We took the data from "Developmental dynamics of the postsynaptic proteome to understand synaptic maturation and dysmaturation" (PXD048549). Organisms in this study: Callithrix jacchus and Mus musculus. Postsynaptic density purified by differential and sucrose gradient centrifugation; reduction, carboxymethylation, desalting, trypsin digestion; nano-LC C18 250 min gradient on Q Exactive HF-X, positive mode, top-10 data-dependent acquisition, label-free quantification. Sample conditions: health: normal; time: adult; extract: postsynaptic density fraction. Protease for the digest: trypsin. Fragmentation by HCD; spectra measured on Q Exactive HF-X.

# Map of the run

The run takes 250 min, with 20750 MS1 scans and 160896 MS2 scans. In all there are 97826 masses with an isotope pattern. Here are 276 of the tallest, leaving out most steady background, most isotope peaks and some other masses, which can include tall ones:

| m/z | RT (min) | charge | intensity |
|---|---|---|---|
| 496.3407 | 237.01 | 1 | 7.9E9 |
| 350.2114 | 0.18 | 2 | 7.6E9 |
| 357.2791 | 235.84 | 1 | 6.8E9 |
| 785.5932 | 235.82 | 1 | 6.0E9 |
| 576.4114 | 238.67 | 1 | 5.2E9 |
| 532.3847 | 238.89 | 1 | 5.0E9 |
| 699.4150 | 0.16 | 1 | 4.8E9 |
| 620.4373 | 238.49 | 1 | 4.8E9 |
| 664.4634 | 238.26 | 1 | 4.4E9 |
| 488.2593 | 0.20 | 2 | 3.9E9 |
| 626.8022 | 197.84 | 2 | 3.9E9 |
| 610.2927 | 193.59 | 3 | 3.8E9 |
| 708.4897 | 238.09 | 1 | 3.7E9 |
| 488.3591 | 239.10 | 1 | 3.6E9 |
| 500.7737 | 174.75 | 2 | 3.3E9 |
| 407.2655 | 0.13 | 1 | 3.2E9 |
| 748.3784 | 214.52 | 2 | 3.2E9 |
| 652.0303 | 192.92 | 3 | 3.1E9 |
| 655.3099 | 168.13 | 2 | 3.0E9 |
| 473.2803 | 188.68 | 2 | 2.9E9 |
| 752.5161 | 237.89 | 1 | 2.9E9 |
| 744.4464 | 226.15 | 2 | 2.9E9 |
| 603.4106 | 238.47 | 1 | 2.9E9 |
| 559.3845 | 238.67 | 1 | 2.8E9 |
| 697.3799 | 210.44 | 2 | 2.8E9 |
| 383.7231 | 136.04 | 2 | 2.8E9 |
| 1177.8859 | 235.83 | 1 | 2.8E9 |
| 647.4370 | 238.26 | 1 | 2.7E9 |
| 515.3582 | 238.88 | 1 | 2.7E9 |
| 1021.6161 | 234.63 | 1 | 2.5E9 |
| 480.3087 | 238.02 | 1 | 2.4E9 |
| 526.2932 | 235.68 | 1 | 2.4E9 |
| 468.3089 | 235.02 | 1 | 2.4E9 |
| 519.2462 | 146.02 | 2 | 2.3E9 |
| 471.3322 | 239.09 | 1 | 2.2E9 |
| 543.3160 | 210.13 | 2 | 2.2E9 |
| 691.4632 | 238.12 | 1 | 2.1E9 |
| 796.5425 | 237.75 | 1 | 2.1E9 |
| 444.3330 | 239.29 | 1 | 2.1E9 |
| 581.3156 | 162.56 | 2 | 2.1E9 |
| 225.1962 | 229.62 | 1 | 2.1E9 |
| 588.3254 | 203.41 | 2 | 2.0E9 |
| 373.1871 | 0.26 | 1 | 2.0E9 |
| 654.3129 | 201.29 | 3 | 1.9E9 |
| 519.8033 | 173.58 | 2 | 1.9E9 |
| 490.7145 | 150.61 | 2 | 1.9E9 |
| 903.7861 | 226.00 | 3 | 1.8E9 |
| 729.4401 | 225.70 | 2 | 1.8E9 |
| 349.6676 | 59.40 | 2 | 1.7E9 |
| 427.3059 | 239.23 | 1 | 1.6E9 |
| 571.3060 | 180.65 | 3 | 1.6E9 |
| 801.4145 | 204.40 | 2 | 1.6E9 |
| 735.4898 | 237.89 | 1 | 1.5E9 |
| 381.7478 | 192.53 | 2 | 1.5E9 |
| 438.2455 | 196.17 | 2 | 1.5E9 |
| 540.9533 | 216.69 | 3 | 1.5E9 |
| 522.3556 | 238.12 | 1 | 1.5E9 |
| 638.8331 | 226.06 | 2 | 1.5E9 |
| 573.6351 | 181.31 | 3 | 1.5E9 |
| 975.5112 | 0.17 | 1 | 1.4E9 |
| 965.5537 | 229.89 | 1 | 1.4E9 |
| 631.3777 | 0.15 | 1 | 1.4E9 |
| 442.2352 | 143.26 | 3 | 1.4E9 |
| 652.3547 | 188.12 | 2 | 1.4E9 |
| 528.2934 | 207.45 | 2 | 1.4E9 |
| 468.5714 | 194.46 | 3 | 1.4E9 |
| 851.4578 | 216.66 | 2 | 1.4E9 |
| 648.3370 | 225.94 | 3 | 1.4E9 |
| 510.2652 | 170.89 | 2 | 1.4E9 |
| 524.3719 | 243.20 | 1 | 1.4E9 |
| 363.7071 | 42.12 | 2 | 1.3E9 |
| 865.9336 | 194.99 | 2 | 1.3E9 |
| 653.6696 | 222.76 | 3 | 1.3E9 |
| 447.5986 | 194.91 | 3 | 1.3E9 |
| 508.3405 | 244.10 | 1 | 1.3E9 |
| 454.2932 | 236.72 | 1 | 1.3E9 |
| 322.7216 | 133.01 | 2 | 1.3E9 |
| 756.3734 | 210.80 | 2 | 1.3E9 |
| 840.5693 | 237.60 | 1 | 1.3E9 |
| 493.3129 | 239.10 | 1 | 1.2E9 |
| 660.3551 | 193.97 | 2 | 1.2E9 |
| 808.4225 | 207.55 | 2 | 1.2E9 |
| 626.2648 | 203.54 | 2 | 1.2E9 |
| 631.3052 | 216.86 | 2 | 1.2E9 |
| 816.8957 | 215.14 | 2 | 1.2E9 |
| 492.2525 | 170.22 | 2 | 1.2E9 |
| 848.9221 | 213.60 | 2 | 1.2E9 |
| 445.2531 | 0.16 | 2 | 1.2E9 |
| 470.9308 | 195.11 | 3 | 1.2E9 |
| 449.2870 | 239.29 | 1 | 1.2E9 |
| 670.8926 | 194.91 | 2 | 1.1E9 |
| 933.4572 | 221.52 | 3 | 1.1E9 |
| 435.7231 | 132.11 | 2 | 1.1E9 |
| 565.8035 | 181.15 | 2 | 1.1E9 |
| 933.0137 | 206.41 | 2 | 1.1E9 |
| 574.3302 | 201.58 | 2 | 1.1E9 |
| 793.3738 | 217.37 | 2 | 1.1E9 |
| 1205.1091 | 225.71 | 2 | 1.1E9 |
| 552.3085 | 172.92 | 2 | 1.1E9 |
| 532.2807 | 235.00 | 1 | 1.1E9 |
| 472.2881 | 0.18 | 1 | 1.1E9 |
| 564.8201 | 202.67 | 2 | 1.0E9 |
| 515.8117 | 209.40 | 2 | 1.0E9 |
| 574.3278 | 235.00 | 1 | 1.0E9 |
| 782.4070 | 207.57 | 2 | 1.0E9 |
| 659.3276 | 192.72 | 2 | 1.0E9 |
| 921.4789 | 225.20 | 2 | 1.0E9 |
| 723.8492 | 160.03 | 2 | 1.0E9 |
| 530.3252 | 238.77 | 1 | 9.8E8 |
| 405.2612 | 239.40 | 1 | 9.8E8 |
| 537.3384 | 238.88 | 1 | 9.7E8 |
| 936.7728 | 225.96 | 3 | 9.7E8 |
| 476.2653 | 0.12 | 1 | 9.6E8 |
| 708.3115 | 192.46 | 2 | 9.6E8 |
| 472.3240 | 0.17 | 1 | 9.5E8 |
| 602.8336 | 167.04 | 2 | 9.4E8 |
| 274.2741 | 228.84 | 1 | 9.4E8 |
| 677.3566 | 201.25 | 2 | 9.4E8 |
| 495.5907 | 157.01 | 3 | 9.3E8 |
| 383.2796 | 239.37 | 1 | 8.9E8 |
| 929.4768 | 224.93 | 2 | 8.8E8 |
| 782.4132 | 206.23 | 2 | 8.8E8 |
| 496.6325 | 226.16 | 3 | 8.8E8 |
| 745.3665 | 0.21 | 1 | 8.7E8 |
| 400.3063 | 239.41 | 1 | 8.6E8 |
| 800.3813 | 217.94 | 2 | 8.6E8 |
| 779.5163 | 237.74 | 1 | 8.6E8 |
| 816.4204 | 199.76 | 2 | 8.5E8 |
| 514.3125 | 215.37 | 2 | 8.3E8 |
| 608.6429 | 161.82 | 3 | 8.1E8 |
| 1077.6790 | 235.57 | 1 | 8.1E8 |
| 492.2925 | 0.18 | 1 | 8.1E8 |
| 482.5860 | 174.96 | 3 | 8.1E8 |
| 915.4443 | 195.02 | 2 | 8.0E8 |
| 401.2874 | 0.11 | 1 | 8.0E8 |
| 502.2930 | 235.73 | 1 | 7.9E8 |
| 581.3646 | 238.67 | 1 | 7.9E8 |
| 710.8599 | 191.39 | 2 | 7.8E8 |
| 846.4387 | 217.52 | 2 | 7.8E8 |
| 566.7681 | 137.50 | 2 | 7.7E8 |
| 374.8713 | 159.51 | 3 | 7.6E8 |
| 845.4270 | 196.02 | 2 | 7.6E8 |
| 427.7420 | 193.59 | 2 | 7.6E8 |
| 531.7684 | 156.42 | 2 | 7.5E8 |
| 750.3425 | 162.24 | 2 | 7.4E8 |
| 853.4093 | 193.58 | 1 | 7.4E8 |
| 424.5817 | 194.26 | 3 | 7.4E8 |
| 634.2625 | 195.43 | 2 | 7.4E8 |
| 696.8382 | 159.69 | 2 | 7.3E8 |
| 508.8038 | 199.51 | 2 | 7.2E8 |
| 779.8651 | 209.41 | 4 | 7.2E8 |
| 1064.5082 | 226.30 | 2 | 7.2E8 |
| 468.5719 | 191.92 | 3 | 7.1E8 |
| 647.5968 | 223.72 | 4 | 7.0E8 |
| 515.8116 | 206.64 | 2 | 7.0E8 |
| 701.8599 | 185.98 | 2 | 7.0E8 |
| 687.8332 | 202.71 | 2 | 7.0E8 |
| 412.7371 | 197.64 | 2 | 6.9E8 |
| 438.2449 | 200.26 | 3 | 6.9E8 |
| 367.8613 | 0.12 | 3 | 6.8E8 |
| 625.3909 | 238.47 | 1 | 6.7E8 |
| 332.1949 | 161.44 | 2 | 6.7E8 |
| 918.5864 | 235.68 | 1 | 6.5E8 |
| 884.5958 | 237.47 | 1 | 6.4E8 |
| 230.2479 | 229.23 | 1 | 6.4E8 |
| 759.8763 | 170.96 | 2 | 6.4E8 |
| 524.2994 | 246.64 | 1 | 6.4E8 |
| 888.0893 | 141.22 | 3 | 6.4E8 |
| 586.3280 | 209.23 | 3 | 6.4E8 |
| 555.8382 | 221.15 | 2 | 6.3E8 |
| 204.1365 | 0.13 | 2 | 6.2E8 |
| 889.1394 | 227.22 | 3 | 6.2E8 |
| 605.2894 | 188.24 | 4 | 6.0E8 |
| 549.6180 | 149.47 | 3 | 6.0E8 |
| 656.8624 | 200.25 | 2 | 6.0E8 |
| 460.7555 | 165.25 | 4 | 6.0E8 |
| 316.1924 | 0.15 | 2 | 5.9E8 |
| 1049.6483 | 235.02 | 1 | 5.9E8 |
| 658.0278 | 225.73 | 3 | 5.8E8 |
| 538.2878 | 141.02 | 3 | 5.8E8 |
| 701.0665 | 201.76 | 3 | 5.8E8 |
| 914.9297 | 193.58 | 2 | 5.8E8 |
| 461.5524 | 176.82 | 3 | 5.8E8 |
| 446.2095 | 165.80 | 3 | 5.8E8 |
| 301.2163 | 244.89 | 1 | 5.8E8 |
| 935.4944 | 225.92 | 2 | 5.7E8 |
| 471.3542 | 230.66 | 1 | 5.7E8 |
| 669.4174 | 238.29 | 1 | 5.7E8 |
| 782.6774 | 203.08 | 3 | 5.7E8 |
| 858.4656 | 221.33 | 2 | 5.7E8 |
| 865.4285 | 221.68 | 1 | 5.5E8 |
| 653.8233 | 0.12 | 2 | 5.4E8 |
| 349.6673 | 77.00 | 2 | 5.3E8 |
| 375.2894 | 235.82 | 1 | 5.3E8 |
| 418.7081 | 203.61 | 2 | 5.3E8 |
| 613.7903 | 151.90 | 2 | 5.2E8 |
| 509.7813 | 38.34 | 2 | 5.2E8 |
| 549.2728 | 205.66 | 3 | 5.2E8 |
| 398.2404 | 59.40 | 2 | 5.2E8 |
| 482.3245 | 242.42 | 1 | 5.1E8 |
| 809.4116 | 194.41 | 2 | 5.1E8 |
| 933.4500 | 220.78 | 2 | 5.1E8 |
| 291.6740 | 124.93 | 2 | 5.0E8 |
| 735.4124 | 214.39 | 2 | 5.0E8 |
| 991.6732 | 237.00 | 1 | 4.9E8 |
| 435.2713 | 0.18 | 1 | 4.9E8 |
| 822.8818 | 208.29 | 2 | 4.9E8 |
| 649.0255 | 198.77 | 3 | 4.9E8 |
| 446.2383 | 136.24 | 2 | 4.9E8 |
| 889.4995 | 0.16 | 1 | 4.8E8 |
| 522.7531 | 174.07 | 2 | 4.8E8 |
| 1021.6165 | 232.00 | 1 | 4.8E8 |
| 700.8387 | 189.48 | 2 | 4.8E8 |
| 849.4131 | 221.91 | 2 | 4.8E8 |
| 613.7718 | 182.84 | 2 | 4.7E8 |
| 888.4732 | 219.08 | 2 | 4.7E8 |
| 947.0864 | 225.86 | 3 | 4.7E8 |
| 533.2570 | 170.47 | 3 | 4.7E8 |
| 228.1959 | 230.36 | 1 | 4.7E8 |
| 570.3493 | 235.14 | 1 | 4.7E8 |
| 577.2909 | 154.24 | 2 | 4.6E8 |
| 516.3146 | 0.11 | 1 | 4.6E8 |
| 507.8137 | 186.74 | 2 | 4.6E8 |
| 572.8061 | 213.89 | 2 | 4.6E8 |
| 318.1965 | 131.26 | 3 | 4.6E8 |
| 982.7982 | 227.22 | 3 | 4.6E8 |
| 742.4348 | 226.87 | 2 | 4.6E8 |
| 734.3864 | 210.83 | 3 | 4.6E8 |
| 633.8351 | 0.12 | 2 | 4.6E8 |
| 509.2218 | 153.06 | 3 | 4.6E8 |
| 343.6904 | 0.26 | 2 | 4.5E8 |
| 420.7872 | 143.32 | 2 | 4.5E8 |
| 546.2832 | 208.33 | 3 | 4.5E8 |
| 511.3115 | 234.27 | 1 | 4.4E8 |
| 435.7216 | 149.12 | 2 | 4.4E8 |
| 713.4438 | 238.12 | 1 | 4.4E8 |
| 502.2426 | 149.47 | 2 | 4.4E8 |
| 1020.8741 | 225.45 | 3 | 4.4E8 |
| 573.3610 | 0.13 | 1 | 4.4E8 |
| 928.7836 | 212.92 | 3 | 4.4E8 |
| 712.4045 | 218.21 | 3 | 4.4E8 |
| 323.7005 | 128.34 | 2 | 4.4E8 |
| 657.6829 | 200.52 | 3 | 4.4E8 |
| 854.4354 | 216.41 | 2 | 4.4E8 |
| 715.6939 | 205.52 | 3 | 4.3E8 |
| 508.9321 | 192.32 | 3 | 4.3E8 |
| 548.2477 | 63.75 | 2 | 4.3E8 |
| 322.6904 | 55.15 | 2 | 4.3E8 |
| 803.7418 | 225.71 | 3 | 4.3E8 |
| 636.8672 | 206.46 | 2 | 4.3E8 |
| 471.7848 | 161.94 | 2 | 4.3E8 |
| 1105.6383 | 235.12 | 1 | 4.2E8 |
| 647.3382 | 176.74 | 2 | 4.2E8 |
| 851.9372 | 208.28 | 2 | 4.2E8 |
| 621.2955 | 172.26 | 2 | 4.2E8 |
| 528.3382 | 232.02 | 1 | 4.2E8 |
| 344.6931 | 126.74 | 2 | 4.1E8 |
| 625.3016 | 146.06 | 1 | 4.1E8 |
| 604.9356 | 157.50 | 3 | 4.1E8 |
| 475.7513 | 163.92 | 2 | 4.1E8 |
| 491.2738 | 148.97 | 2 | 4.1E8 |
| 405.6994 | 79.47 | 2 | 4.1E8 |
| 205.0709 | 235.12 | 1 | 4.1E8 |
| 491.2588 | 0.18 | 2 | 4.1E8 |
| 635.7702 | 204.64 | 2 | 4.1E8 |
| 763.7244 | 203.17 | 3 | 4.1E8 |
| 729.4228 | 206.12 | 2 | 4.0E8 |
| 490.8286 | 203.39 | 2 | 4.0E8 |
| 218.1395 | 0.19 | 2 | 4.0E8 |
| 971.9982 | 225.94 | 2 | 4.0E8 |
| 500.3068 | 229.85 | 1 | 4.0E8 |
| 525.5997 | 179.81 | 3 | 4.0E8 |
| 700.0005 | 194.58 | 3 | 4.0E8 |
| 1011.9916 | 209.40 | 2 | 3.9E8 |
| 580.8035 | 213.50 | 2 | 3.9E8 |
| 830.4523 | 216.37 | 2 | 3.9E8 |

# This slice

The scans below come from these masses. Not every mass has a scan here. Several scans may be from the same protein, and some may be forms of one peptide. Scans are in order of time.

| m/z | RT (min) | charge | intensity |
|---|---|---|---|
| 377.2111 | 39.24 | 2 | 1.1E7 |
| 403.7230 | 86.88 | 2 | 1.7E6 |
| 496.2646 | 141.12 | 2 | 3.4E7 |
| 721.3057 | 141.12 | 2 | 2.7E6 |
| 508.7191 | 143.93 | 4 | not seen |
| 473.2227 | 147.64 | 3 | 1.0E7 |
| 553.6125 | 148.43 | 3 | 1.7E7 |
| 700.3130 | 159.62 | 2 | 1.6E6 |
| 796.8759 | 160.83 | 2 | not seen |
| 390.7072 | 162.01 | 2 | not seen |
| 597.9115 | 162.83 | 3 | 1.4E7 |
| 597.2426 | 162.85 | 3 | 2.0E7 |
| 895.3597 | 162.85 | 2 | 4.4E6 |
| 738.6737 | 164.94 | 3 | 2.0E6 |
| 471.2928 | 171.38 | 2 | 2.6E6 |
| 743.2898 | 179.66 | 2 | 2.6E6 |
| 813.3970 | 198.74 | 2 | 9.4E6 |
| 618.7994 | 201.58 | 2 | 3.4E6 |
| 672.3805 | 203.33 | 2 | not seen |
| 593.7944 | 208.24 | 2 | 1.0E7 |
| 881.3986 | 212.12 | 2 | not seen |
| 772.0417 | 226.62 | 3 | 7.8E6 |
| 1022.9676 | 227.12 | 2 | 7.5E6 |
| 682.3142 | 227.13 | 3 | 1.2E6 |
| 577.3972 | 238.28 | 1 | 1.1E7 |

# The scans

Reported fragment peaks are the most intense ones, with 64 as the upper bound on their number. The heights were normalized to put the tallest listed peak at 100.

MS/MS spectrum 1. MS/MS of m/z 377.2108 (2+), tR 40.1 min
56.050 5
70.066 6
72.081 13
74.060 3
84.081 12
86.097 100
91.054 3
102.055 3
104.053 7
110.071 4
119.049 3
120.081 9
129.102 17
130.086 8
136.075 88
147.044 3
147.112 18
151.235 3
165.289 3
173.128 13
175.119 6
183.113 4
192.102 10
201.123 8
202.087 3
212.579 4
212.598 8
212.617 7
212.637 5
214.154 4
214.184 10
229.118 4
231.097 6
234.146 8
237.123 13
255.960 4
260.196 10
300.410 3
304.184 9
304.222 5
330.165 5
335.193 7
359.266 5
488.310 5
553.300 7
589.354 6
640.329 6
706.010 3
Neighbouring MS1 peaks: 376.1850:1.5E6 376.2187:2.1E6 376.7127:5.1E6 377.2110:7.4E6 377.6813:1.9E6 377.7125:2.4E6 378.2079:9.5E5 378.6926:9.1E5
Peak annotations:
- 72.081: imm V
- 74.060: imm T
- 84.081: imm K-NH3
- 120.081: imm F
- 129.102: y1-H2O
- 130.086: y1-NH3
- 147.112: y1
- 173.128: a2
- 183.113: b2-H2O
- 201.123: b2
- 234.146: y2
- 335.193: y3
- 553.300: y5
What it could be:
1) VTFATSK, 45%

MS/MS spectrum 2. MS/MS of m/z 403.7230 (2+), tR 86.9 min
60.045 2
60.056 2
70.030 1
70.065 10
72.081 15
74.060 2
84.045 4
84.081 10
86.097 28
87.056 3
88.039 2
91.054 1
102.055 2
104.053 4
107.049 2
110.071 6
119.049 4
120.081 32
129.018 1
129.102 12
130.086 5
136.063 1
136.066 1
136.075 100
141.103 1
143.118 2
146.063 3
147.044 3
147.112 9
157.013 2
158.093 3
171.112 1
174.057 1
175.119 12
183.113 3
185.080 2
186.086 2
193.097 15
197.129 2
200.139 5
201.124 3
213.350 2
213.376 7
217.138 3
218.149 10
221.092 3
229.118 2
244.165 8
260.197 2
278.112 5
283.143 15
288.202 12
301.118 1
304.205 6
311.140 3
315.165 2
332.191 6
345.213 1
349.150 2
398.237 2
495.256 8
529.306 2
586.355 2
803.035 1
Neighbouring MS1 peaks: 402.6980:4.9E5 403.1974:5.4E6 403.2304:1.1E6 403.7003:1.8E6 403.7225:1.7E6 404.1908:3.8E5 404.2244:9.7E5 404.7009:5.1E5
Peak annotations:
- 70.065: imm P
- 74.060: imm T
- 84.081: imm K-NH3
- 86.097: imm L/I
- 129.102: y1-H2O
- 130.086: y1-NH3
- 136.075: imm Y
- 143.118: int GI-CO
- 147.112: y1
- 171.112: int GI
- 193.097: a2
- 221.092: b2
- 244.165: y2
- 278.112: b3
- 345.213: y3
- 398.237: y4-H2O
- 586.355: y6
What it could be:
1) GYGIATPK, 60%

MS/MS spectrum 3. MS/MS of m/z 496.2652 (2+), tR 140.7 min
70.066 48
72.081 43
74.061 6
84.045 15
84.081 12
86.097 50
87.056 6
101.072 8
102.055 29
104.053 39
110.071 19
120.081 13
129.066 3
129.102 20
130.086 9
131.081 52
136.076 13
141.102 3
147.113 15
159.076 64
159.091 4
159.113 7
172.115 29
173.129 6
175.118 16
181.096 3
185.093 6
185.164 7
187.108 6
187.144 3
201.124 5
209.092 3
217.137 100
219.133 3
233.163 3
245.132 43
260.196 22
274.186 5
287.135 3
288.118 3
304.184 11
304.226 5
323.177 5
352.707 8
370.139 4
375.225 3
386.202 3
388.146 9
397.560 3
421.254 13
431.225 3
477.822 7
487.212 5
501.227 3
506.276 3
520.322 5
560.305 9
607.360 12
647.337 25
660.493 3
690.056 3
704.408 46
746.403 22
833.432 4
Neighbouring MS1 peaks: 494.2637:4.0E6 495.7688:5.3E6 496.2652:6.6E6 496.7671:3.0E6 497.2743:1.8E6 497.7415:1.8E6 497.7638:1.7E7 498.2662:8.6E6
Peak annotations:
- 70.066: imm P
- 72.081: imm V
- 84.045: imm E-H2O
- 102.055: imm E
- 120.081: imm F
- 131.081: a2
- 159.076: b2
- 175.118: y1
- 274.186: y2
- 288.118: b3
- 304.184: y5^2
- 352.707: y6^2
- 421.254: y3
- 431.225: int PSVF
- 520.322: y4
- 607.360: y5
- 704.408: y6
What it could be:
1) SAEPSVFVR, 99%

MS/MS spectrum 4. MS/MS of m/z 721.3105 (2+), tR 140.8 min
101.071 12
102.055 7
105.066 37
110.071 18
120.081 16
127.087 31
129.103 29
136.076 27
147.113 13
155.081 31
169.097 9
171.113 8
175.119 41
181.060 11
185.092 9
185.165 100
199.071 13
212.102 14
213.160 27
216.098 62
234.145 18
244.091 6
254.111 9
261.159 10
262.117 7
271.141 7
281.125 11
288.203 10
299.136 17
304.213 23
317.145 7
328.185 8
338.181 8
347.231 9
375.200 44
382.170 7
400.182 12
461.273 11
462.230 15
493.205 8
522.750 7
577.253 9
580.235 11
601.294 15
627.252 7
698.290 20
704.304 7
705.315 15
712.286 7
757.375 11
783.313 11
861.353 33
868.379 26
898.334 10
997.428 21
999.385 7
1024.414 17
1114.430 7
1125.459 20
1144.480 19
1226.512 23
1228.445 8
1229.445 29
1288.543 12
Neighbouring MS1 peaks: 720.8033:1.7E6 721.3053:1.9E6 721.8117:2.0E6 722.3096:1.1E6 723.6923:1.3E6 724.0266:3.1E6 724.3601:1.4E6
Peak annotations:
- 101.071: imm Q
- 136.076: imm Y
- 175.119: y1
- 199.071: b2-NH3
- 216.098: b2
- 299.136: b3-H2O
- 317.145: b3
- 338.181: y2
- 400.182: b4-H2O
- 627.252: y4
- 698.290: y5
- 861.353: y6
- 1024.414: y7
- 1125.459: y8
- 1226.512: y9
What it could be:
1) SQTTYYAQC(+58.01)YR, 90%

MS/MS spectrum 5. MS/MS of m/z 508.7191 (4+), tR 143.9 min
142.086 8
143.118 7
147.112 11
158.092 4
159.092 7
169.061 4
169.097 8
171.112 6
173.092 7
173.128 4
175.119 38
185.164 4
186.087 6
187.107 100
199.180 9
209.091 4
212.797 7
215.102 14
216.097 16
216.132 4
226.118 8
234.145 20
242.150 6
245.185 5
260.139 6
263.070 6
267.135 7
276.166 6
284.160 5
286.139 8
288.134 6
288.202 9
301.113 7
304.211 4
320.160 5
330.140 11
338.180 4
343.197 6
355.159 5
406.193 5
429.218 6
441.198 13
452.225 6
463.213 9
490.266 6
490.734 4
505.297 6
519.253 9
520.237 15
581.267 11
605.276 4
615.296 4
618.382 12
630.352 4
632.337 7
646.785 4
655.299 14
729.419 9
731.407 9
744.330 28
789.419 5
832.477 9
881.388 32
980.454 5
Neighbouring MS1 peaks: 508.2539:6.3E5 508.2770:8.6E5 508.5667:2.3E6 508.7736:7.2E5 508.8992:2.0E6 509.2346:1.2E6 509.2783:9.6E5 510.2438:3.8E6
Peak annotations:
- 147.112: y1
- 159.092: imm W
- 216.132: y2-H2O
- 226.118: b2-NH3
- 234.145: y2
- 406.193: y4
- 429.218: b3
- 463.213: y5
- 520.237: y6
- 615.296: b4
What it could be:
1) NKWWYDKGEC(+58.01)GSGGGDSK, 90%
Probable second peptide in the scan: DVTNNVHYENYR, 3+, precursor 508.57. Ions: y1 175.119, b2 215.102, y2 338.180, y3 452.225, y4 581.267, y5 744.330, y6 881.388, y7 980.454

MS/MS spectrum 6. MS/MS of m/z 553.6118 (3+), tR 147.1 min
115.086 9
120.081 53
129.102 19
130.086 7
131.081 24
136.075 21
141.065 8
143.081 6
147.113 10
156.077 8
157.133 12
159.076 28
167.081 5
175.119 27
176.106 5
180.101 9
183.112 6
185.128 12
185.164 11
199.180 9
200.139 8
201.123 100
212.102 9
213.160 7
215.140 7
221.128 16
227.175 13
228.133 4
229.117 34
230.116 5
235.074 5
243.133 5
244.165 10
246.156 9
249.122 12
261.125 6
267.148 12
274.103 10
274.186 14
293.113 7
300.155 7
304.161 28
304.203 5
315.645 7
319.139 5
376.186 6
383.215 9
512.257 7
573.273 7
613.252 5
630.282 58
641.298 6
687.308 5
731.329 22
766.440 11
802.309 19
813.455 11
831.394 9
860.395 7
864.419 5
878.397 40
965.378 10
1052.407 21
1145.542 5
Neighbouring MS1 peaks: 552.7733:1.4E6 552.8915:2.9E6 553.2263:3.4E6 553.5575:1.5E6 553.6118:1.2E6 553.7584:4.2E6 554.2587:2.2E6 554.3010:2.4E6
Peak annotations: -
What it could be: none found
Several fragments fit a peptide of similar m/z: ASADLM(+15.99)SYC(+58.01)EEHAR, 3+, precursor 552.89. Ions: b2 159.076, y1 175.119, y2 246.156, y3 383.215, y4 512.257, y5 641.298, y6 802.309, y7 965.378, y8 1052.407

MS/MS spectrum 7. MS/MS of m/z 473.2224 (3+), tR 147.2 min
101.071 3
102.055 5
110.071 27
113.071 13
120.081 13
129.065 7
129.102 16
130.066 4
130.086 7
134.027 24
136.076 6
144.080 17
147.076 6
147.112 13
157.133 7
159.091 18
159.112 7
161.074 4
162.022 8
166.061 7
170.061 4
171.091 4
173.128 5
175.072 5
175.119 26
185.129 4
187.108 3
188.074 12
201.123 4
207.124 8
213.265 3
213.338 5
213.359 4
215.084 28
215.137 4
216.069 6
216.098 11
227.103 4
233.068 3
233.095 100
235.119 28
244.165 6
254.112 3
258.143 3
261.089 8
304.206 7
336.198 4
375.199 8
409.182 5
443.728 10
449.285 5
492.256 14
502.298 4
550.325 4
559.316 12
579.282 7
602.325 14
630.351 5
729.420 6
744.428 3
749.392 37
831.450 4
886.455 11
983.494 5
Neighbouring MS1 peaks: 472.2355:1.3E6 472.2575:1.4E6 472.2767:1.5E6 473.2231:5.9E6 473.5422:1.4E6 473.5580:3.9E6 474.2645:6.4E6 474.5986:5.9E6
Peak annotations:
- 101.071: imm Q
- 102.055: imm E
- 110.071: imm H
- 120.081: imm F
- 134.027: a1
- 147.076: int SS-CO
- 159.112: int VS-CO
- 175.072: int SS
- 175.119: y1
- 187.108: int VS
- 207.124: int PH-CO
- 233.095: a2
- 235.119: int PH
- 261.089: b2
- 375.199: y3
- 409.182: int SSPH
- 443.728: y7^2
- 492.256: y8^2
- 579.282: y10^2
- 602.325: y5
- 749.392: y6
- 886.455: y7
- 983.494: y8
What it could be:
1) C(+58.01)VSSPHFQVAER, 99%

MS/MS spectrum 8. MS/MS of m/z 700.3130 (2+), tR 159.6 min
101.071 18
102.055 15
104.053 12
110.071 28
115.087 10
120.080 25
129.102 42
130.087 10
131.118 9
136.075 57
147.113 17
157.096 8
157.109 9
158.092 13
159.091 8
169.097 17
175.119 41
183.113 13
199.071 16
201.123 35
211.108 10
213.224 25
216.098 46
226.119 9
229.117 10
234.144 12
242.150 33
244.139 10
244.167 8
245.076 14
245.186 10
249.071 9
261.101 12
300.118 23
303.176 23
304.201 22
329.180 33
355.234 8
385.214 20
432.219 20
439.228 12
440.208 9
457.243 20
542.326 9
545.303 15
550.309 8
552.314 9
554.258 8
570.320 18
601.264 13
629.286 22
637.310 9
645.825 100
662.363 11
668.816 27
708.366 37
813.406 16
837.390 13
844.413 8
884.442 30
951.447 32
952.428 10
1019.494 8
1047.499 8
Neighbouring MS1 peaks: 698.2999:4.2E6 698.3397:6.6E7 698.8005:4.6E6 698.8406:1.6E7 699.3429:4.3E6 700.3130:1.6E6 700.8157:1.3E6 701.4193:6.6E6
Peak annotations:
- 101.071: imm Q
- 102.055: a1
- 104.053: imm M
- 136.075: imm Y
- 157.109: y1-H2O
- 158.092: y1-NH3
- 175.119: y1
- 199.071: b2-H2O
- 300.118: b3-H2O
- 303.176: y2
- 432.219: y3
- 545.303: y4
- 708.366: y5
- 951.447: y7
What it could be:
1) ESTMNEYIEQR, 99%

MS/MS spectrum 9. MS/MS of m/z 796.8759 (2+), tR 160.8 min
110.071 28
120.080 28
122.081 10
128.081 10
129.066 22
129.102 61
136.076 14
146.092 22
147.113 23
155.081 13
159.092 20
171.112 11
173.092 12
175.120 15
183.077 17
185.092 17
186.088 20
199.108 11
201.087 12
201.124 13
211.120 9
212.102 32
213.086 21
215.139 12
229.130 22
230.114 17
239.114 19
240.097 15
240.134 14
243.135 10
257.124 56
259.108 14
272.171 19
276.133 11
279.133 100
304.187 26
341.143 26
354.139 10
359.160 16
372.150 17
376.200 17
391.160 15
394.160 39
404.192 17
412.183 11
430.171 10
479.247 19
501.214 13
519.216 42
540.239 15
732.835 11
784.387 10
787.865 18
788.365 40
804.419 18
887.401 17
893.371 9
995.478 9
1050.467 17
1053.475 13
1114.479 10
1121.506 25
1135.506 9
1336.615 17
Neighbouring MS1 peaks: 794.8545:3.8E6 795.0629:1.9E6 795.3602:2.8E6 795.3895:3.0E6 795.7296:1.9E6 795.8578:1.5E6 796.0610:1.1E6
Peak annotations:
- 129.102: y1-H2O
- 136.076: imm Y
- 147.113: y1
- 212.102: b2-H2O
- 213.086: b2-NH3
- 230.114: b2
- 341.143: b3-H2O
- 359.160: b3
- 479.247: y5
- 732.835: y14^2
- 787.865: p-H2O^2
- 788.365: p-NH3^2
- 887.401: y9
- 1050.467: y10
- 1121.506: y11
What it could be:
1) QTEIAYGTLDSGSTK with a sodium ion in place of a proton (+21.982 Da); the site is not settled, 90%

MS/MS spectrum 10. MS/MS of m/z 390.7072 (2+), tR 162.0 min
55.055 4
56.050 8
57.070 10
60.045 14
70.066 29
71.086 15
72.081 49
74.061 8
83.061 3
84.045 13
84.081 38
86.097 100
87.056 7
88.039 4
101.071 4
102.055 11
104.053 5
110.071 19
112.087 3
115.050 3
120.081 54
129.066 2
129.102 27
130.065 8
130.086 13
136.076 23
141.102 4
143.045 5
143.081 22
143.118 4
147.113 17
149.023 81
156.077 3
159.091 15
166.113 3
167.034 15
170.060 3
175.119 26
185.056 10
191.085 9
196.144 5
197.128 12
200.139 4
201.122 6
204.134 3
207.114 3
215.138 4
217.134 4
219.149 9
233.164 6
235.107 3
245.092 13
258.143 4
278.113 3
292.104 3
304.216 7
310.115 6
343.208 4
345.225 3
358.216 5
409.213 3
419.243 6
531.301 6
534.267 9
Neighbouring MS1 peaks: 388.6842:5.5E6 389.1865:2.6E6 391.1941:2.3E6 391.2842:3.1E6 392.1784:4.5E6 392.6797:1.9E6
Peak annotations: -
What it could be: no peptide assigned

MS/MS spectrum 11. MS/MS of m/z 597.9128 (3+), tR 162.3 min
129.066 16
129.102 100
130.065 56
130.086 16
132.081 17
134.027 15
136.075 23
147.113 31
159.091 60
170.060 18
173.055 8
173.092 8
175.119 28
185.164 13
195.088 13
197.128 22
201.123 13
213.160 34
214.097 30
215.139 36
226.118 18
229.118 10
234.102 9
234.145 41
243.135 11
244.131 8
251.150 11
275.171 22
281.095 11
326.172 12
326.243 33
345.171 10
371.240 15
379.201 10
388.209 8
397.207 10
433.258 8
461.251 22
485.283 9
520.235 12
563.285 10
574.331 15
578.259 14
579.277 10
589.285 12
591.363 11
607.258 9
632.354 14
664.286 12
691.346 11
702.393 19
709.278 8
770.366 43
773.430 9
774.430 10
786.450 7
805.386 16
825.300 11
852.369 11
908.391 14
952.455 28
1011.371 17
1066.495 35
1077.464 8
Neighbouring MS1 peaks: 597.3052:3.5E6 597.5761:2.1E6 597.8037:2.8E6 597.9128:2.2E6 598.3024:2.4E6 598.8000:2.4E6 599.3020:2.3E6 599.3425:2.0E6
Peak annotations:
- 129.102: y1-H2O
- 130.086: y1-NH3
- 136.075: imm Y
- 147.113: y1
- 159.091: imm W
- 195.088: y4-NH3^2
- 234.145: y2
- 345.171: a2
- 520.235: y6
- 607.258: y7
- 664.286: y8
- 709.278: y14^2
- 825.300: y9
- 1011.371: y11
What it could be:
1) WWYDKGEC(+58.01)GSGGGDSK with an M+2 precursor, 99%

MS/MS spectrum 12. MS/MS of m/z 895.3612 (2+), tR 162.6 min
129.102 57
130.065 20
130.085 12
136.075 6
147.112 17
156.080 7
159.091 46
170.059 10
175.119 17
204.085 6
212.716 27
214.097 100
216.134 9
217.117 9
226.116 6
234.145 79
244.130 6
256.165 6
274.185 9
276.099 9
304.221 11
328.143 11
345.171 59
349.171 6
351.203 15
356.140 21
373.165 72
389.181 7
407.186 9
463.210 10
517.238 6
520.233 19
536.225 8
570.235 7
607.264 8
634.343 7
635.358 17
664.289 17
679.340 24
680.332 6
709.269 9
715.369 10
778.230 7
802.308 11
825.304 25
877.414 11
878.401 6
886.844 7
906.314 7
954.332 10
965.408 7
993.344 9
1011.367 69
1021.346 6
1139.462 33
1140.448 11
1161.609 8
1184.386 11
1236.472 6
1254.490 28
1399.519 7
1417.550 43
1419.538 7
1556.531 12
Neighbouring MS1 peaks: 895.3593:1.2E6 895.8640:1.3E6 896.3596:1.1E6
Relative to scan 5, this peptide measures about 242.14 Da lighter. The peaks in common include that scan's y1, y2, y5 and y6. Shifted by that mass: scan 5's b4 to 373.165 (b2 here).
Peak annotations:
- 129.102: y1-H2O
- 130.085: y1-NH3
- 136.075: imm Y
- 147.112: y1
- 159.091: imm W
- 216.134: y2-H2O
- 217.117: y2-NH3
- 234.145: y2
- 244.130: int DK
- 345.171: a2
- 349.171: y3
- 373.165: b2
- 463.210: y5
- 520.233: y6
- 536.225: b3
- 570.235: y12^2
- 607.264: y7
- 664.289: y8
- 709.269: y14^2
- 802.308: y15^2
- 825.304: y9
- 886.844: p-NH3^2
- 954.332: y10
- 965.408: b7
- 993.344: y11-H2O
- 1011.367: y11
- 1139.462: y12
- 1236.472: y13-H2O
- 1254.490: y13
- 1399.519: y14-H2O
- 1417.550: y14
What it could be:
1) WWYDKGEC(+58.01)GSGGGDSK, 99%

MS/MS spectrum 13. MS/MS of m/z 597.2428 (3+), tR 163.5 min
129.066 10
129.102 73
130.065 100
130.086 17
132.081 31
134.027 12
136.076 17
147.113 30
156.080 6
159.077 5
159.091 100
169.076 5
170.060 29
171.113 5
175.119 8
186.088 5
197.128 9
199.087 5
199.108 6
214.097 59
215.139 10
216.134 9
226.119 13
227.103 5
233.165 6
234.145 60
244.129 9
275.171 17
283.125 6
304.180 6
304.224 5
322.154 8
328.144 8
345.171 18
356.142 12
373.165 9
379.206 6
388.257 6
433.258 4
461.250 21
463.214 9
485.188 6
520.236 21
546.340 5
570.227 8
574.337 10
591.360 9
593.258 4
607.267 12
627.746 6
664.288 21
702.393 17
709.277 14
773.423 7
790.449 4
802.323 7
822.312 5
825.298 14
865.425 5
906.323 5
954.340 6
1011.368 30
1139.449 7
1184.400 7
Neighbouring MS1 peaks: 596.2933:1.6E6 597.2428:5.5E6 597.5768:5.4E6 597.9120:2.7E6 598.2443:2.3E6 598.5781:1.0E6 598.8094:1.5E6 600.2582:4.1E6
The same neutral mass as scan 12, at another charge. The peaks in common include that scan's y8, y9, y10, y11, y12, y12^2, y14^2 and y15^2.
Peak annotations:
- 129.102: y1-H2O
- 130.086: y1-NH3
- 136.076: imm Y
- 147.113: y1
- 159.091: imm W
- 216.134: y2-H2O
- 234.145: y2
- 244.129: int DK
- 345.171: a2
- 373.165: b2
- 463.214: y5
- 520.236: y6
- 570.227: y12^2
- 607.267: y7
- 627.746: y13^2
- 664.288: y8
- 709.277: y14^2
- 802.323: y15^2
- 822.312: b15^2
- 825.298: y9
- 954.340: y10
- 1011.368: y11
- 1139.449: y12
What it could be:
1) WWYDKGEC(+58.01)GSGGGDSK, 99%

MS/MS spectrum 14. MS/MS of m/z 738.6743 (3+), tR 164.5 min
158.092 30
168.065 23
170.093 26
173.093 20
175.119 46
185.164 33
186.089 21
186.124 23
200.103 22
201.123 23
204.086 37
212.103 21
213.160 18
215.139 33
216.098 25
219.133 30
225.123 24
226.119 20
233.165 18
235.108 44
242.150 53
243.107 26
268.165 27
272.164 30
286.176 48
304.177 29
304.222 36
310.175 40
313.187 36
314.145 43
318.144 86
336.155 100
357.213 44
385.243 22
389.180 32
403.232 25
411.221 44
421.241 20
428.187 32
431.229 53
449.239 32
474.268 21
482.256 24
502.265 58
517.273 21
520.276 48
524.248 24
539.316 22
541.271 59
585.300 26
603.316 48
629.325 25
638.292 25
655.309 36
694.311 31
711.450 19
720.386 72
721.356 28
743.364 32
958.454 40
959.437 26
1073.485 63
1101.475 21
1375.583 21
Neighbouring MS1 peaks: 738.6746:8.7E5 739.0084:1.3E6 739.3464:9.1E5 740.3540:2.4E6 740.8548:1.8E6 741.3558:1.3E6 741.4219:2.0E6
Peak annotations:
- 158.092: a2
- 186.089: b2
- 310.175: y2
- 314.145: b3
- 318.144: int ATY-H2O
- 336.155: int ATY
- 411.221: y3
- 428.187: b4
- 482.256: y4
- 524.248: b5-NH3
- 541.271: b5
- 629.325: y5
- 638.292: b6-NH3
- 655.309: b6
- 743.364: y6
- 958.454: y8
- 1073.485: y9
What it could be:
1) NAQNINPSSSQN(+0.98)SQNFATYK, 90%

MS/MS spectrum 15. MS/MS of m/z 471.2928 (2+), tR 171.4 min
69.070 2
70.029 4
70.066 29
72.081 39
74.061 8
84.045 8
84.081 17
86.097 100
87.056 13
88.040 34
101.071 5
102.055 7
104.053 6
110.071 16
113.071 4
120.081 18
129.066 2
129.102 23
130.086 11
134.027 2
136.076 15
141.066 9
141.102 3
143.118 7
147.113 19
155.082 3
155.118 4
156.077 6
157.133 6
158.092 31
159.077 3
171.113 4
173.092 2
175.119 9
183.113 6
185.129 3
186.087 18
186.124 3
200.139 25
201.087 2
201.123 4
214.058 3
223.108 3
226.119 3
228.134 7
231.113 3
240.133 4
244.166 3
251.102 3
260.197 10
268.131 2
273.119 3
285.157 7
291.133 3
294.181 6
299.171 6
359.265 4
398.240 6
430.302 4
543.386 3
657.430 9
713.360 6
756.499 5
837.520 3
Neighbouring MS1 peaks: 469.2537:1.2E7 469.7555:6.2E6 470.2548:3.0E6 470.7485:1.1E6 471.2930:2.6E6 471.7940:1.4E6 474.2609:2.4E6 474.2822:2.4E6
Peak annotations:
- 72.081: imm V
- 84.081: imm K-NH3
- 86.097: imm L/I
- 87.056: a1
- 129.102: y1-H2O
- 130.086: y1-NH3
- 143.118: int AV-CO
- 147.113: y1
- 157.133: int LA-CO
- 158.092: a2
- 171.113: int AV
- 185.129: int LA
- 186.087: b2
- 200.139: int NL-CO
- 228.134: int NL
- 260.197: y2
- 268.131: b3-NH3
- 285.157: b3
- 299.171: int NLA
- 359.265: y3
- 398.240: int AVNL
- 430.302: y4
- 543.386: y5
- 657.430: y6
- 756.499: y7
What it could be:
1) NAVNLAVLK, 99%

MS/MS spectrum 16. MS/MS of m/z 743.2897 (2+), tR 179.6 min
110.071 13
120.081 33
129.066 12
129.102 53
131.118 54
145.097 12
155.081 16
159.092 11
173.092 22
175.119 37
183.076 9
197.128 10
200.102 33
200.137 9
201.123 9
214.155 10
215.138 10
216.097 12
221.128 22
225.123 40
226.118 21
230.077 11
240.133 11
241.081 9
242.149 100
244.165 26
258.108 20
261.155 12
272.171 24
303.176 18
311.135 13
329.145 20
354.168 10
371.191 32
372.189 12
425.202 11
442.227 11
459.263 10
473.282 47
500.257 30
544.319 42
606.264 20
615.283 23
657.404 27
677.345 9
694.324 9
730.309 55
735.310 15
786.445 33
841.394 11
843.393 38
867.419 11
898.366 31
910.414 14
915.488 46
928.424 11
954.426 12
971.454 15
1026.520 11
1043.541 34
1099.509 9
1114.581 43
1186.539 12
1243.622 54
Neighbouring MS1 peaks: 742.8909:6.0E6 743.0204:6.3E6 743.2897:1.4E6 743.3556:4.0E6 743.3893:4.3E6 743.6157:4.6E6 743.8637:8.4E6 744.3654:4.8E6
Peak annotations:
- 159.092: imm W
- 175.119: y1
- 230.077: b2
- 606.264: y5
- 735.310: y6
- 898.366: y7
What it could be:
1) NDDGWYEGVC(+58.01)NR, 90%
Probable second peptide in the scan: LQEAQEELAGLQR, 2+, precursor 742.89. Ions: b2 242.149, y2 303.176, b3 371.191, b4 442.227, y4 473.282, y5 544.319, y6 657.404, y7 786.445, y8 915.488, y9 1043.541, y10 1114.581, y11 1243.622

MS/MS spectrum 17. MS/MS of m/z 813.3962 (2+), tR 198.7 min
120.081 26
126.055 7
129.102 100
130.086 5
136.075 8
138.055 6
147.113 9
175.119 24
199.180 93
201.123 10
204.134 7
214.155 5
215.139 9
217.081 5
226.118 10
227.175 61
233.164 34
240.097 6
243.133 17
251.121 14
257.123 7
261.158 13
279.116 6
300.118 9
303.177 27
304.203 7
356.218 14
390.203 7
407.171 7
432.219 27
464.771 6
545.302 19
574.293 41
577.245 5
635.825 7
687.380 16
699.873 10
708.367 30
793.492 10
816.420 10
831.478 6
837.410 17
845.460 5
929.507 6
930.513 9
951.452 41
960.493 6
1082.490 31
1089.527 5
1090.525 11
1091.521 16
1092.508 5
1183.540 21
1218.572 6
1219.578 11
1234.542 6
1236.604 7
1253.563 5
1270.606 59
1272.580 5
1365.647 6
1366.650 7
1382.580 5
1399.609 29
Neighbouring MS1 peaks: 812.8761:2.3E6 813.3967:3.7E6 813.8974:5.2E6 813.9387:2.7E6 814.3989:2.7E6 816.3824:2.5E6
Relative to scan 8, the neutral mass is about 226.17 Da heavier. Shared peaks include that scan's y1, y2, y3, y4, y5 and y7.
Peak annotations:
- 136.075: imm Y
- 175.119: y1
- 199.180: a2
- 215.139: int LE-CO
- 217.081: int ES
- 227.175: b2
- 243.133: int LE
- 303.177: y2
- 356.218: b3
- 432.219: y3
- 545.302: y4
- 708.367: y5
- 837.410: y6
- 951.452: y7
- 1082.490: y8
- 1183.540: y9
- 1382.580: y11-NH3
- 1399.609: y11
What it could be:
1) LLESTMNEYIEQR, 99%

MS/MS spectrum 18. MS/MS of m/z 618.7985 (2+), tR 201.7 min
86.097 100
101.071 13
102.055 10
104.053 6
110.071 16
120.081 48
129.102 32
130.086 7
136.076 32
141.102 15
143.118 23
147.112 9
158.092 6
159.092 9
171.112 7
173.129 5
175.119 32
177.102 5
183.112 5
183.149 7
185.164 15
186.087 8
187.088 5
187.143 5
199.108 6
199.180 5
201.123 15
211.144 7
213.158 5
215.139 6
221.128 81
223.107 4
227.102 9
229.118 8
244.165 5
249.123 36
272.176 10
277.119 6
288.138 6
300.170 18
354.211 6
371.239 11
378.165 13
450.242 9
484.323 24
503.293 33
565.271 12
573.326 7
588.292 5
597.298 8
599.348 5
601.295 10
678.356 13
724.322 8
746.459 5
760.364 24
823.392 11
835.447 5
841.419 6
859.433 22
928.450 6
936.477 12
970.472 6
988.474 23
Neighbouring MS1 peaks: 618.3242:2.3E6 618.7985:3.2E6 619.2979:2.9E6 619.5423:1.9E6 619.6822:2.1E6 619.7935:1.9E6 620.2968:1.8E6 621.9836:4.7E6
Peak annotations:
- 86.097: imm L/I
- 102.055: imm E
- 120.081: imm F
- 158.092: y1-NH3
- 175.119: y1
- 183.149: int LP-CO
- 201.123: int EV-CO
- 211.144: int LP
- 221.128: a2
- 229.118: int EV
- 249.123: b2
- 277.119: int FE
- 354.211: y3-NH3
- 371.239: y3
- 378.165: b3
- 484.323: y4
- 599.348: y5
- 760.364: y6
- 841.419: y7-H2O
- 859.433: y7
- 970.472: y8-H2O
- 988.474: y8
What it could be:
1) TFEVC(+58.01)DLPVR, 99%
Probable second peptide in the scan: KLGITPEGQSYLDQFR, 3+, precursor 617.99. Ions: y3 450.242, y4 565.271, y5 678.356, y7 928.450

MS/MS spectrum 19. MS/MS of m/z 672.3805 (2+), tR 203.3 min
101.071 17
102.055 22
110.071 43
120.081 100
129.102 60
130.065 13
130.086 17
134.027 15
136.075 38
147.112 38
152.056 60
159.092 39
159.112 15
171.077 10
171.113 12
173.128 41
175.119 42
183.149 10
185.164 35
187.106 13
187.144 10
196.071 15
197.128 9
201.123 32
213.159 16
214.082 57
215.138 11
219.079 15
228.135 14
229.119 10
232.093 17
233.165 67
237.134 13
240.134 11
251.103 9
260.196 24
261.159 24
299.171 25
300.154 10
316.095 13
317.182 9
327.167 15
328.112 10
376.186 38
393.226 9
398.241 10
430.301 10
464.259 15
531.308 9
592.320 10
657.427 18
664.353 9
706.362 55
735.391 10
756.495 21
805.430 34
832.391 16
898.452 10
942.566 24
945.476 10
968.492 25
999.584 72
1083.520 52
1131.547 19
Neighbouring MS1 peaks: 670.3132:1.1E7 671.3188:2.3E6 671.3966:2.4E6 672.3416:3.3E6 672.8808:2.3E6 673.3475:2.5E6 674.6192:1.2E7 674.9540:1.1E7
Relative to scan 15, this peptide measures about 402.18 Da heavier. The peaks in common include scan 15's y1, y2, y4, y6 and y7.
Peak annotations:
- 129.102: y1-H2O
- 130.086: y1-NH3
- 147.112: y1
- 214.082: b3-H2O
- 232.093: b3
- 260.196: y2
- 299.171: int NLA
- 327.167: b4-H2O
- 398.241: int AVNL
- 430.301: y4
- 657.427: y6
- 756.495: y7
- 942.566: y9
- 999.584: y10
What it could be:
1) GSSLGN(+0.98)AVNLAVLK, 95%

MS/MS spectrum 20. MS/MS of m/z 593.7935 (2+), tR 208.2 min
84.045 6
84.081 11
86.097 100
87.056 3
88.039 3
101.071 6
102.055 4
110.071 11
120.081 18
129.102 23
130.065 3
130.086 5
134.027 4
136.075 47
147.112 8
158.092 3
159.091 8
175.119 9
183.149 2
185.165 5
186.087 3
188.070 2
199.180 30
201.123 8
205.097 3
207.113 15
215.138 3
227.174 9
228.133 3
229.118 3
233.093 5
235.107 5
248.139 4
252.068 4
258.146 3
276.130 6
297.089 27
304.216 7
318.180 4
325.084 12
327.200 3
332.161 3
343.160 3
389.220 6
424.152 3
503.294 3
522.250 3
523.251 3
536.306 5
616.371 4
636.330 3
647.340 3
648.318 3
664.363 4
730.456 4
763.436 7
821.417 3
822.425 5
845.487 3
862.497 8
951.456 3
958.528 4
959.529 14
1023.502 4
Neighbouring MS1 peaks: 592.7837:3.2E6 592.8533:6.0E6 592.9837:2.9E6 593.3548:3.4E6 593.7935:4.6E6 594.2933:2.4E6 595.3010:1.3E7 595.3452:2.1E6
Peak annotations:
- 84.045: imm E-H2O
- 84.081: imm K-NH3
- 86.097: imm L/I
- 101.071: imm Q
- 102.055: imm E
- 120.081: imm F
- 129.102: y1-H2O
- 130.086: y1-NH3
- 136.075: imm Y
- 147.112: y1
- 228.133: int VQ
- 248.139: int QF-CO
- 258.146: y2-H2O
- 276.130: int QF
- 297.089: a2
- 325.084: b2
- 327.200: int VVQ
- 424.152: b3
- 536.306: y4
- 647.340: y5-NH3
- 664.363: y5
- 763.436: y6
- 862.497: y7
What it could be:
1) YC(+58.01)VVQFLEK, 95%

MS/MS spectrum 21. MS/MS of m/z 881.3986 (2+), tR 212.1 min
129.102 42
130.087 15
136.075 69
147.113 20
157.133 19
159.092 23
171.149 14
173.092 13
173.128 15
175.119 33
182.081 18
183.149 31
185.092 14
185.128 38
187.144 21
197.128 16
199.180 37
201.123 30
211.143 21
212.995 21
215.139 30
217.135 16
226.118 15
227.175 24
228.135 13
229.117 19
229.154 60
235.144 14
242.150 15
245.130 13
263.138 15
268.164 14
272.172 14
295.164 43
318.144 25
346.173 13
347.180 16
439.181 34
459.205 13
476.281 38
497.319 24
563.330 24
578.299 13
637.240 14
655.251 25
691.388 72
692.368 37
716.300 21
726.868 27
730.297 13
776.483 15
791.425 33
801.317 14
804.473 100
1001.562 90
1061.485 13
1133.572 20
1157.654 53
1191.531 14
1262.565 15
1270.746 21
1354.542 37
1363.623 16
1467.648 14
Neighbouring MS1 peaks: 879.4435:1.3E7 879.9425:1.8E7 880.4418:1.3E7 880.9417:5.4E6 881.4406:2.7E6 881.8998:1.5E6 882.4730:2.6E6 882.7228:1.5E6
Peak annotations:
- 136.075: imm Y
- 182.081: y1
- 226.118: b2-H2O
- 295.164: y2
- 1354.542: b12
What it could be:
1) DKDDELSFM(+15.99)EGAIIY, 80%

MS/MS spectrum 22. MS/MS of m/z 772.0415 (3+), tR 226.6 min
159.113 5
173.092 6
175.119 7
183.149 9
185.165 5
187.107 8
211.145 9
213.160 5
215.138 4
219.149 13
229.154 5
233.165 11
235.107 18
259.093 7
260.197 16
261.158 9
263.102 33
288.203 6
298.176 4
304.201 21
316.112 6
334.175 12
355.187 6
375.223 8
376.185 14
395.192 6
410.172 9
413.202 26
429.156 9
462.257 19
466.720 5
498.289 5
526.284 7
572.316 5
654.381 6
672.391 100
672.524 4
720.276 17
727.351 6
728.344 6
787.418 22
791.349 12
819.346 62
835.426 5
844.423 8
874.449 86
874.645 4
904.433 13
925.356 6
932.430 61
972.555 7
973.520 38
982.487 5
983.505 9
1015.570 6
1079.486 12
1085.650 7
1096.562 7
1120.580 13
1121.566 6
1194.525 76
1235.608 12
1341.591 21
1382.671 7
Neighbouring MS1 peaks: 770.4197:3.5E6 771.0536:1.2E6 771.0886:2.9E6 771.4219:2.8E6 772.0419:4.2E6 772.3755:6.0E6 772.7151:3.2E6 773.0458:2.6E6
Peak annotations:
- 159.113: int VS-CO
- 183.149: int PL-CO
- 185.165: int VL-CO
- 187.107: int VS
- 211.145: int PL
- 213.160: int VL
- 233.165: int LF-CO
- 235.107: int FD-CO
- 260.197: y2
- 261.158: int LF
- 263.102: int FD
- 298.176: int PLS
- 334.175: int FVS
- 375.223: y3
- 376.185: int LFD
- 410.172: b6^2
- 413.202: int SDPL
- 462.257: y4
- 466.720: b7^2
- 526.284: int PLSDL
- 654.381: y6-H2O
- 672.391: y6
- 720.276: b5
- 787.418: y7
- 791.349: a6
- 819.346: b6
- 874.449: y8
- 904.433: a7
- 932.430: b7
- 973.520: y9
- 1079.486: b8
- 1120.580: y10
- 1194.525: b9
- 1235.608: y11
- 1341.591: b10
- 1382.671: y12
What it could be:
1) LRQC(+58.01)C(+58.01)VLFDFVSDPLSDLK, 99%

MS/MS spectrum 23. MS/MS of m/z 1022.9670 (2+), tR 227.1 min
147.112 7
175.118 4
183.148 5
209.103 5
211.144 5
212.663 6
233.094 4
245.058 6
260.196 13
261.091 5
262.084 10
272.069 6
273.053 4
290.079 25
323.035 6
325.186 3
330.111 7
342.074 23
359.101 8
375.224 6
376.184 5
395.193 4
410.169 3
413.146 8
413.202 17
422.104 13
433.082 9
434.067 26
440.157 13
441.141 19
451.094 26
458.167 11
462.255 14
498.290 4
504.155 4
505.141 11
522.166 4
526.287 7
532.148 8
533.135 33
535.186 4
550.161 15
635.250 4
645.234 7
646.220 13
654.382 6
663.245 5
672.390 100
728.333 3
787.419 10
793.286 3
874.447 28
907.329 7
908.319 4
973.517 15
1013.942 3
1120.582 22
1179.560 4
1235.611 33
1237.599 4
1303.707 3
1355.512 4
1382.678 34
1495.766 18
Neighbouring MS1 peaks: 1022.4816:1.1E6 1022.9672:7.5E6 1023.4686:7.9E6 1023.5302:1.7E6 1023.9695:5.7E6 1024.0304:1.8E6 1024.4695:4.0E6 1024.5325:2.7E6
Compared with scan 22, the neutral mass is about 269.18 Da lighter. Shared peaks include that scan's y4, y6, y7, y8, y9, y10, y11 and y12. Moved by the same mass: that scan's b5 to 451.094 (b3 here), b6 to 550.161 (b4 here), b7 to 663.245 (b5 here).
Peak annotations:
- 147.112: y1
- 183.148: int PL-CO
- 211.144: int PL
- 233.094: int C(+58.01)V-CO
- 260.196: y2
- 261.091: int C(+58.01)V
- 262.084: a2
- 272.069: b2-H2O
- 273.053: b2-NH3
- 290.079: b2
- 323.035: int C(+58.01)C(+58.01)
- 375.224: y3
- 376.184: int LFD
- 410.169: int FDF
- 413.202: int SDPL
- 422.104: int C(+58.01)C(+58.01)V
- 433.082: b3-H2O
- 434.067: b3-NH3
- 451.094: b3
- 462.255: y4
- 522.166: a4
- 526.287: int PLSDL
- 532.148: b4-H2O
- 533.135: b4-NH3
- 535.186: int C(+58.01)C(+58.01)VL
- 550.161: b4
- 635.250: a5
- 645.234: b5-H2O
- 646.220: b5-NH3
- 654.382: y6-H2O
- 663.245: b5
- 672.390: y6
- 787.419: y7
- 793.286: b6-NH3
- 874.447: y8
- 907.329: b7-H2O
- 908.319: b7-NH3
- 973.517: y9
- 1120.582: y10
- 1235.611: y11
- 1355.512: b11-H2O
- 1382.678: y12
- 1495.766: y13
What it could be:
1) QC(+58.01)C(+58.01)VLFDFVSDPLSDLK, 99%

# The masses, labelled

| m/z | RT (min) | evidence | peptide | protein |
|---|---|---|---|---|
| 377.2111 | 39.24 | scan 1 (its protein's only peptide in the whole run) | VTFATSK (only a guess) | Oog4, if the peptide is right (rests on one peptide) |
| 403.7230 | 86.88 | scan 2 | GYGIATPK (uncertain) | Gria2 (or a close relative), if the peptide is right |
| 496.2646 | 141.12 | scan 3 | SAEPSVFVR | Gria2 (or a close relative) |
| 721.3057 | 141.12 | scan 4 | SQTTYYAQC(+58.01)YR | SH3GLB2 |
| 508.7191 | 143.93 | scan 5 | NKWWYDKGEC(+58.01)GSGGGDSK | Gria2 |
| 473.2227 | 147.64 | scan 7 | C(+58.01)VSSPHFQVAER | PPP2R5D (or a close relative) |
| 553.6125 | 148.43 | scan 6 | unknown | - |
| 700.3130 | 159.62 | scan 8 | ESTMNEYIEQR | Gria2 (or a close relative) |
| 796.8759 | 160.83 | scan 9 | QTEIAYGTLDSGSTK, carrying a sodium ion in place of a proton (+21.982 Da) at an undetermined site | Gria2 (or a close relative) |
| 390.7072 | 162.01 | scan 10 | unknown | - |
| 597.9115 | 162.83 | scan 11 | WWYDKGEC(+58.01)GSGGGDSK with an M+2 precursor | Gria2 |
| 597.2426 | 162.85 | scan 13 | WWYDKGEC(+58.01)GSGGGDSK | Gria2 |
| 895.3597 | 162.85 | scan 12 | WWYDKGEC(+58.01)GSGGGDSK | Gria2 |
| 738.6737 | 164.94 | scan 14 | NAQNINPSSSQN(+0.98)SQNFATYK | Gria2 |
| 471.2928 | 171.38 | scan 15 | NAVNLAVLK | Gria2 |
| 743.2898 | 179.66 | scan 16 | NDDGWYEGVC(+58.01)NR | ABI1 |
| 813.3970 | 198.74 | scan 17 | LLESTMNEYIEQR | Gria2 (or a close relative) |
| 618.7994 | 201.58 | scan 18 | TFEVC(+58.01)DLPVR | Copb2 |
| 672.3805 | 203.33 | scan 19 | GSSLGN(+0.98)AVNLAVLK | Gria2 |
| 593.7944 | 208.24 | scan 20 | YC(+58.01)VVQFLEK | PPP2R5D (or a close relative) |
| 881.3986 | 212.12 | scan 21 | DKDDELSFM(+15.99)EGAIIY (uncertain) | ABI1, if the peptide is right |
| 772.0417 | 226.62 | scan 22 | LRQC(+58.01)C(+58.01)VLFDFVSDPLSDLK | PPP2R5D |
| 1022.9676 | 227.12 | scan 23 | QC(+58.01)C(+58.01)VLFDFVSDPLSDLK | PPP2R5D |
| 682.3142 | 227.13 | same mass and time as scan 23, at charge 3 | QC(+58.01)C(+58.01)VLFDFVSDPLSDLK | PPP2R5D |
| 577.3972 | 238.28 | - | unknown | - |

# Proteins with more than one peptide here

- Scans 3, 5, 8, 9, 11, 12, 13, 14, 15, 17 and 19: 9 peptides of Glutamate receptor 2 (Gria2, P23819, Mus musculus). These scans cover residues 663-677, 697-705, 724-736, 760-773, 785-802 and 851-870 of its 883 residues. 4 of the peptides could also come from a close relative. Scan 2 may belong here too.
- Scans 7, 20, 22 and 23: 4 peptides of Serine/threonine-protein phosphatase 2A 56 kDa regulatory subunit (PPP2R5D, A0A2R8MHR3). These scans cover residues 186-204, 409-417 and 474-485 of its 666 residues. 2 of the peptides could also come from a close relative.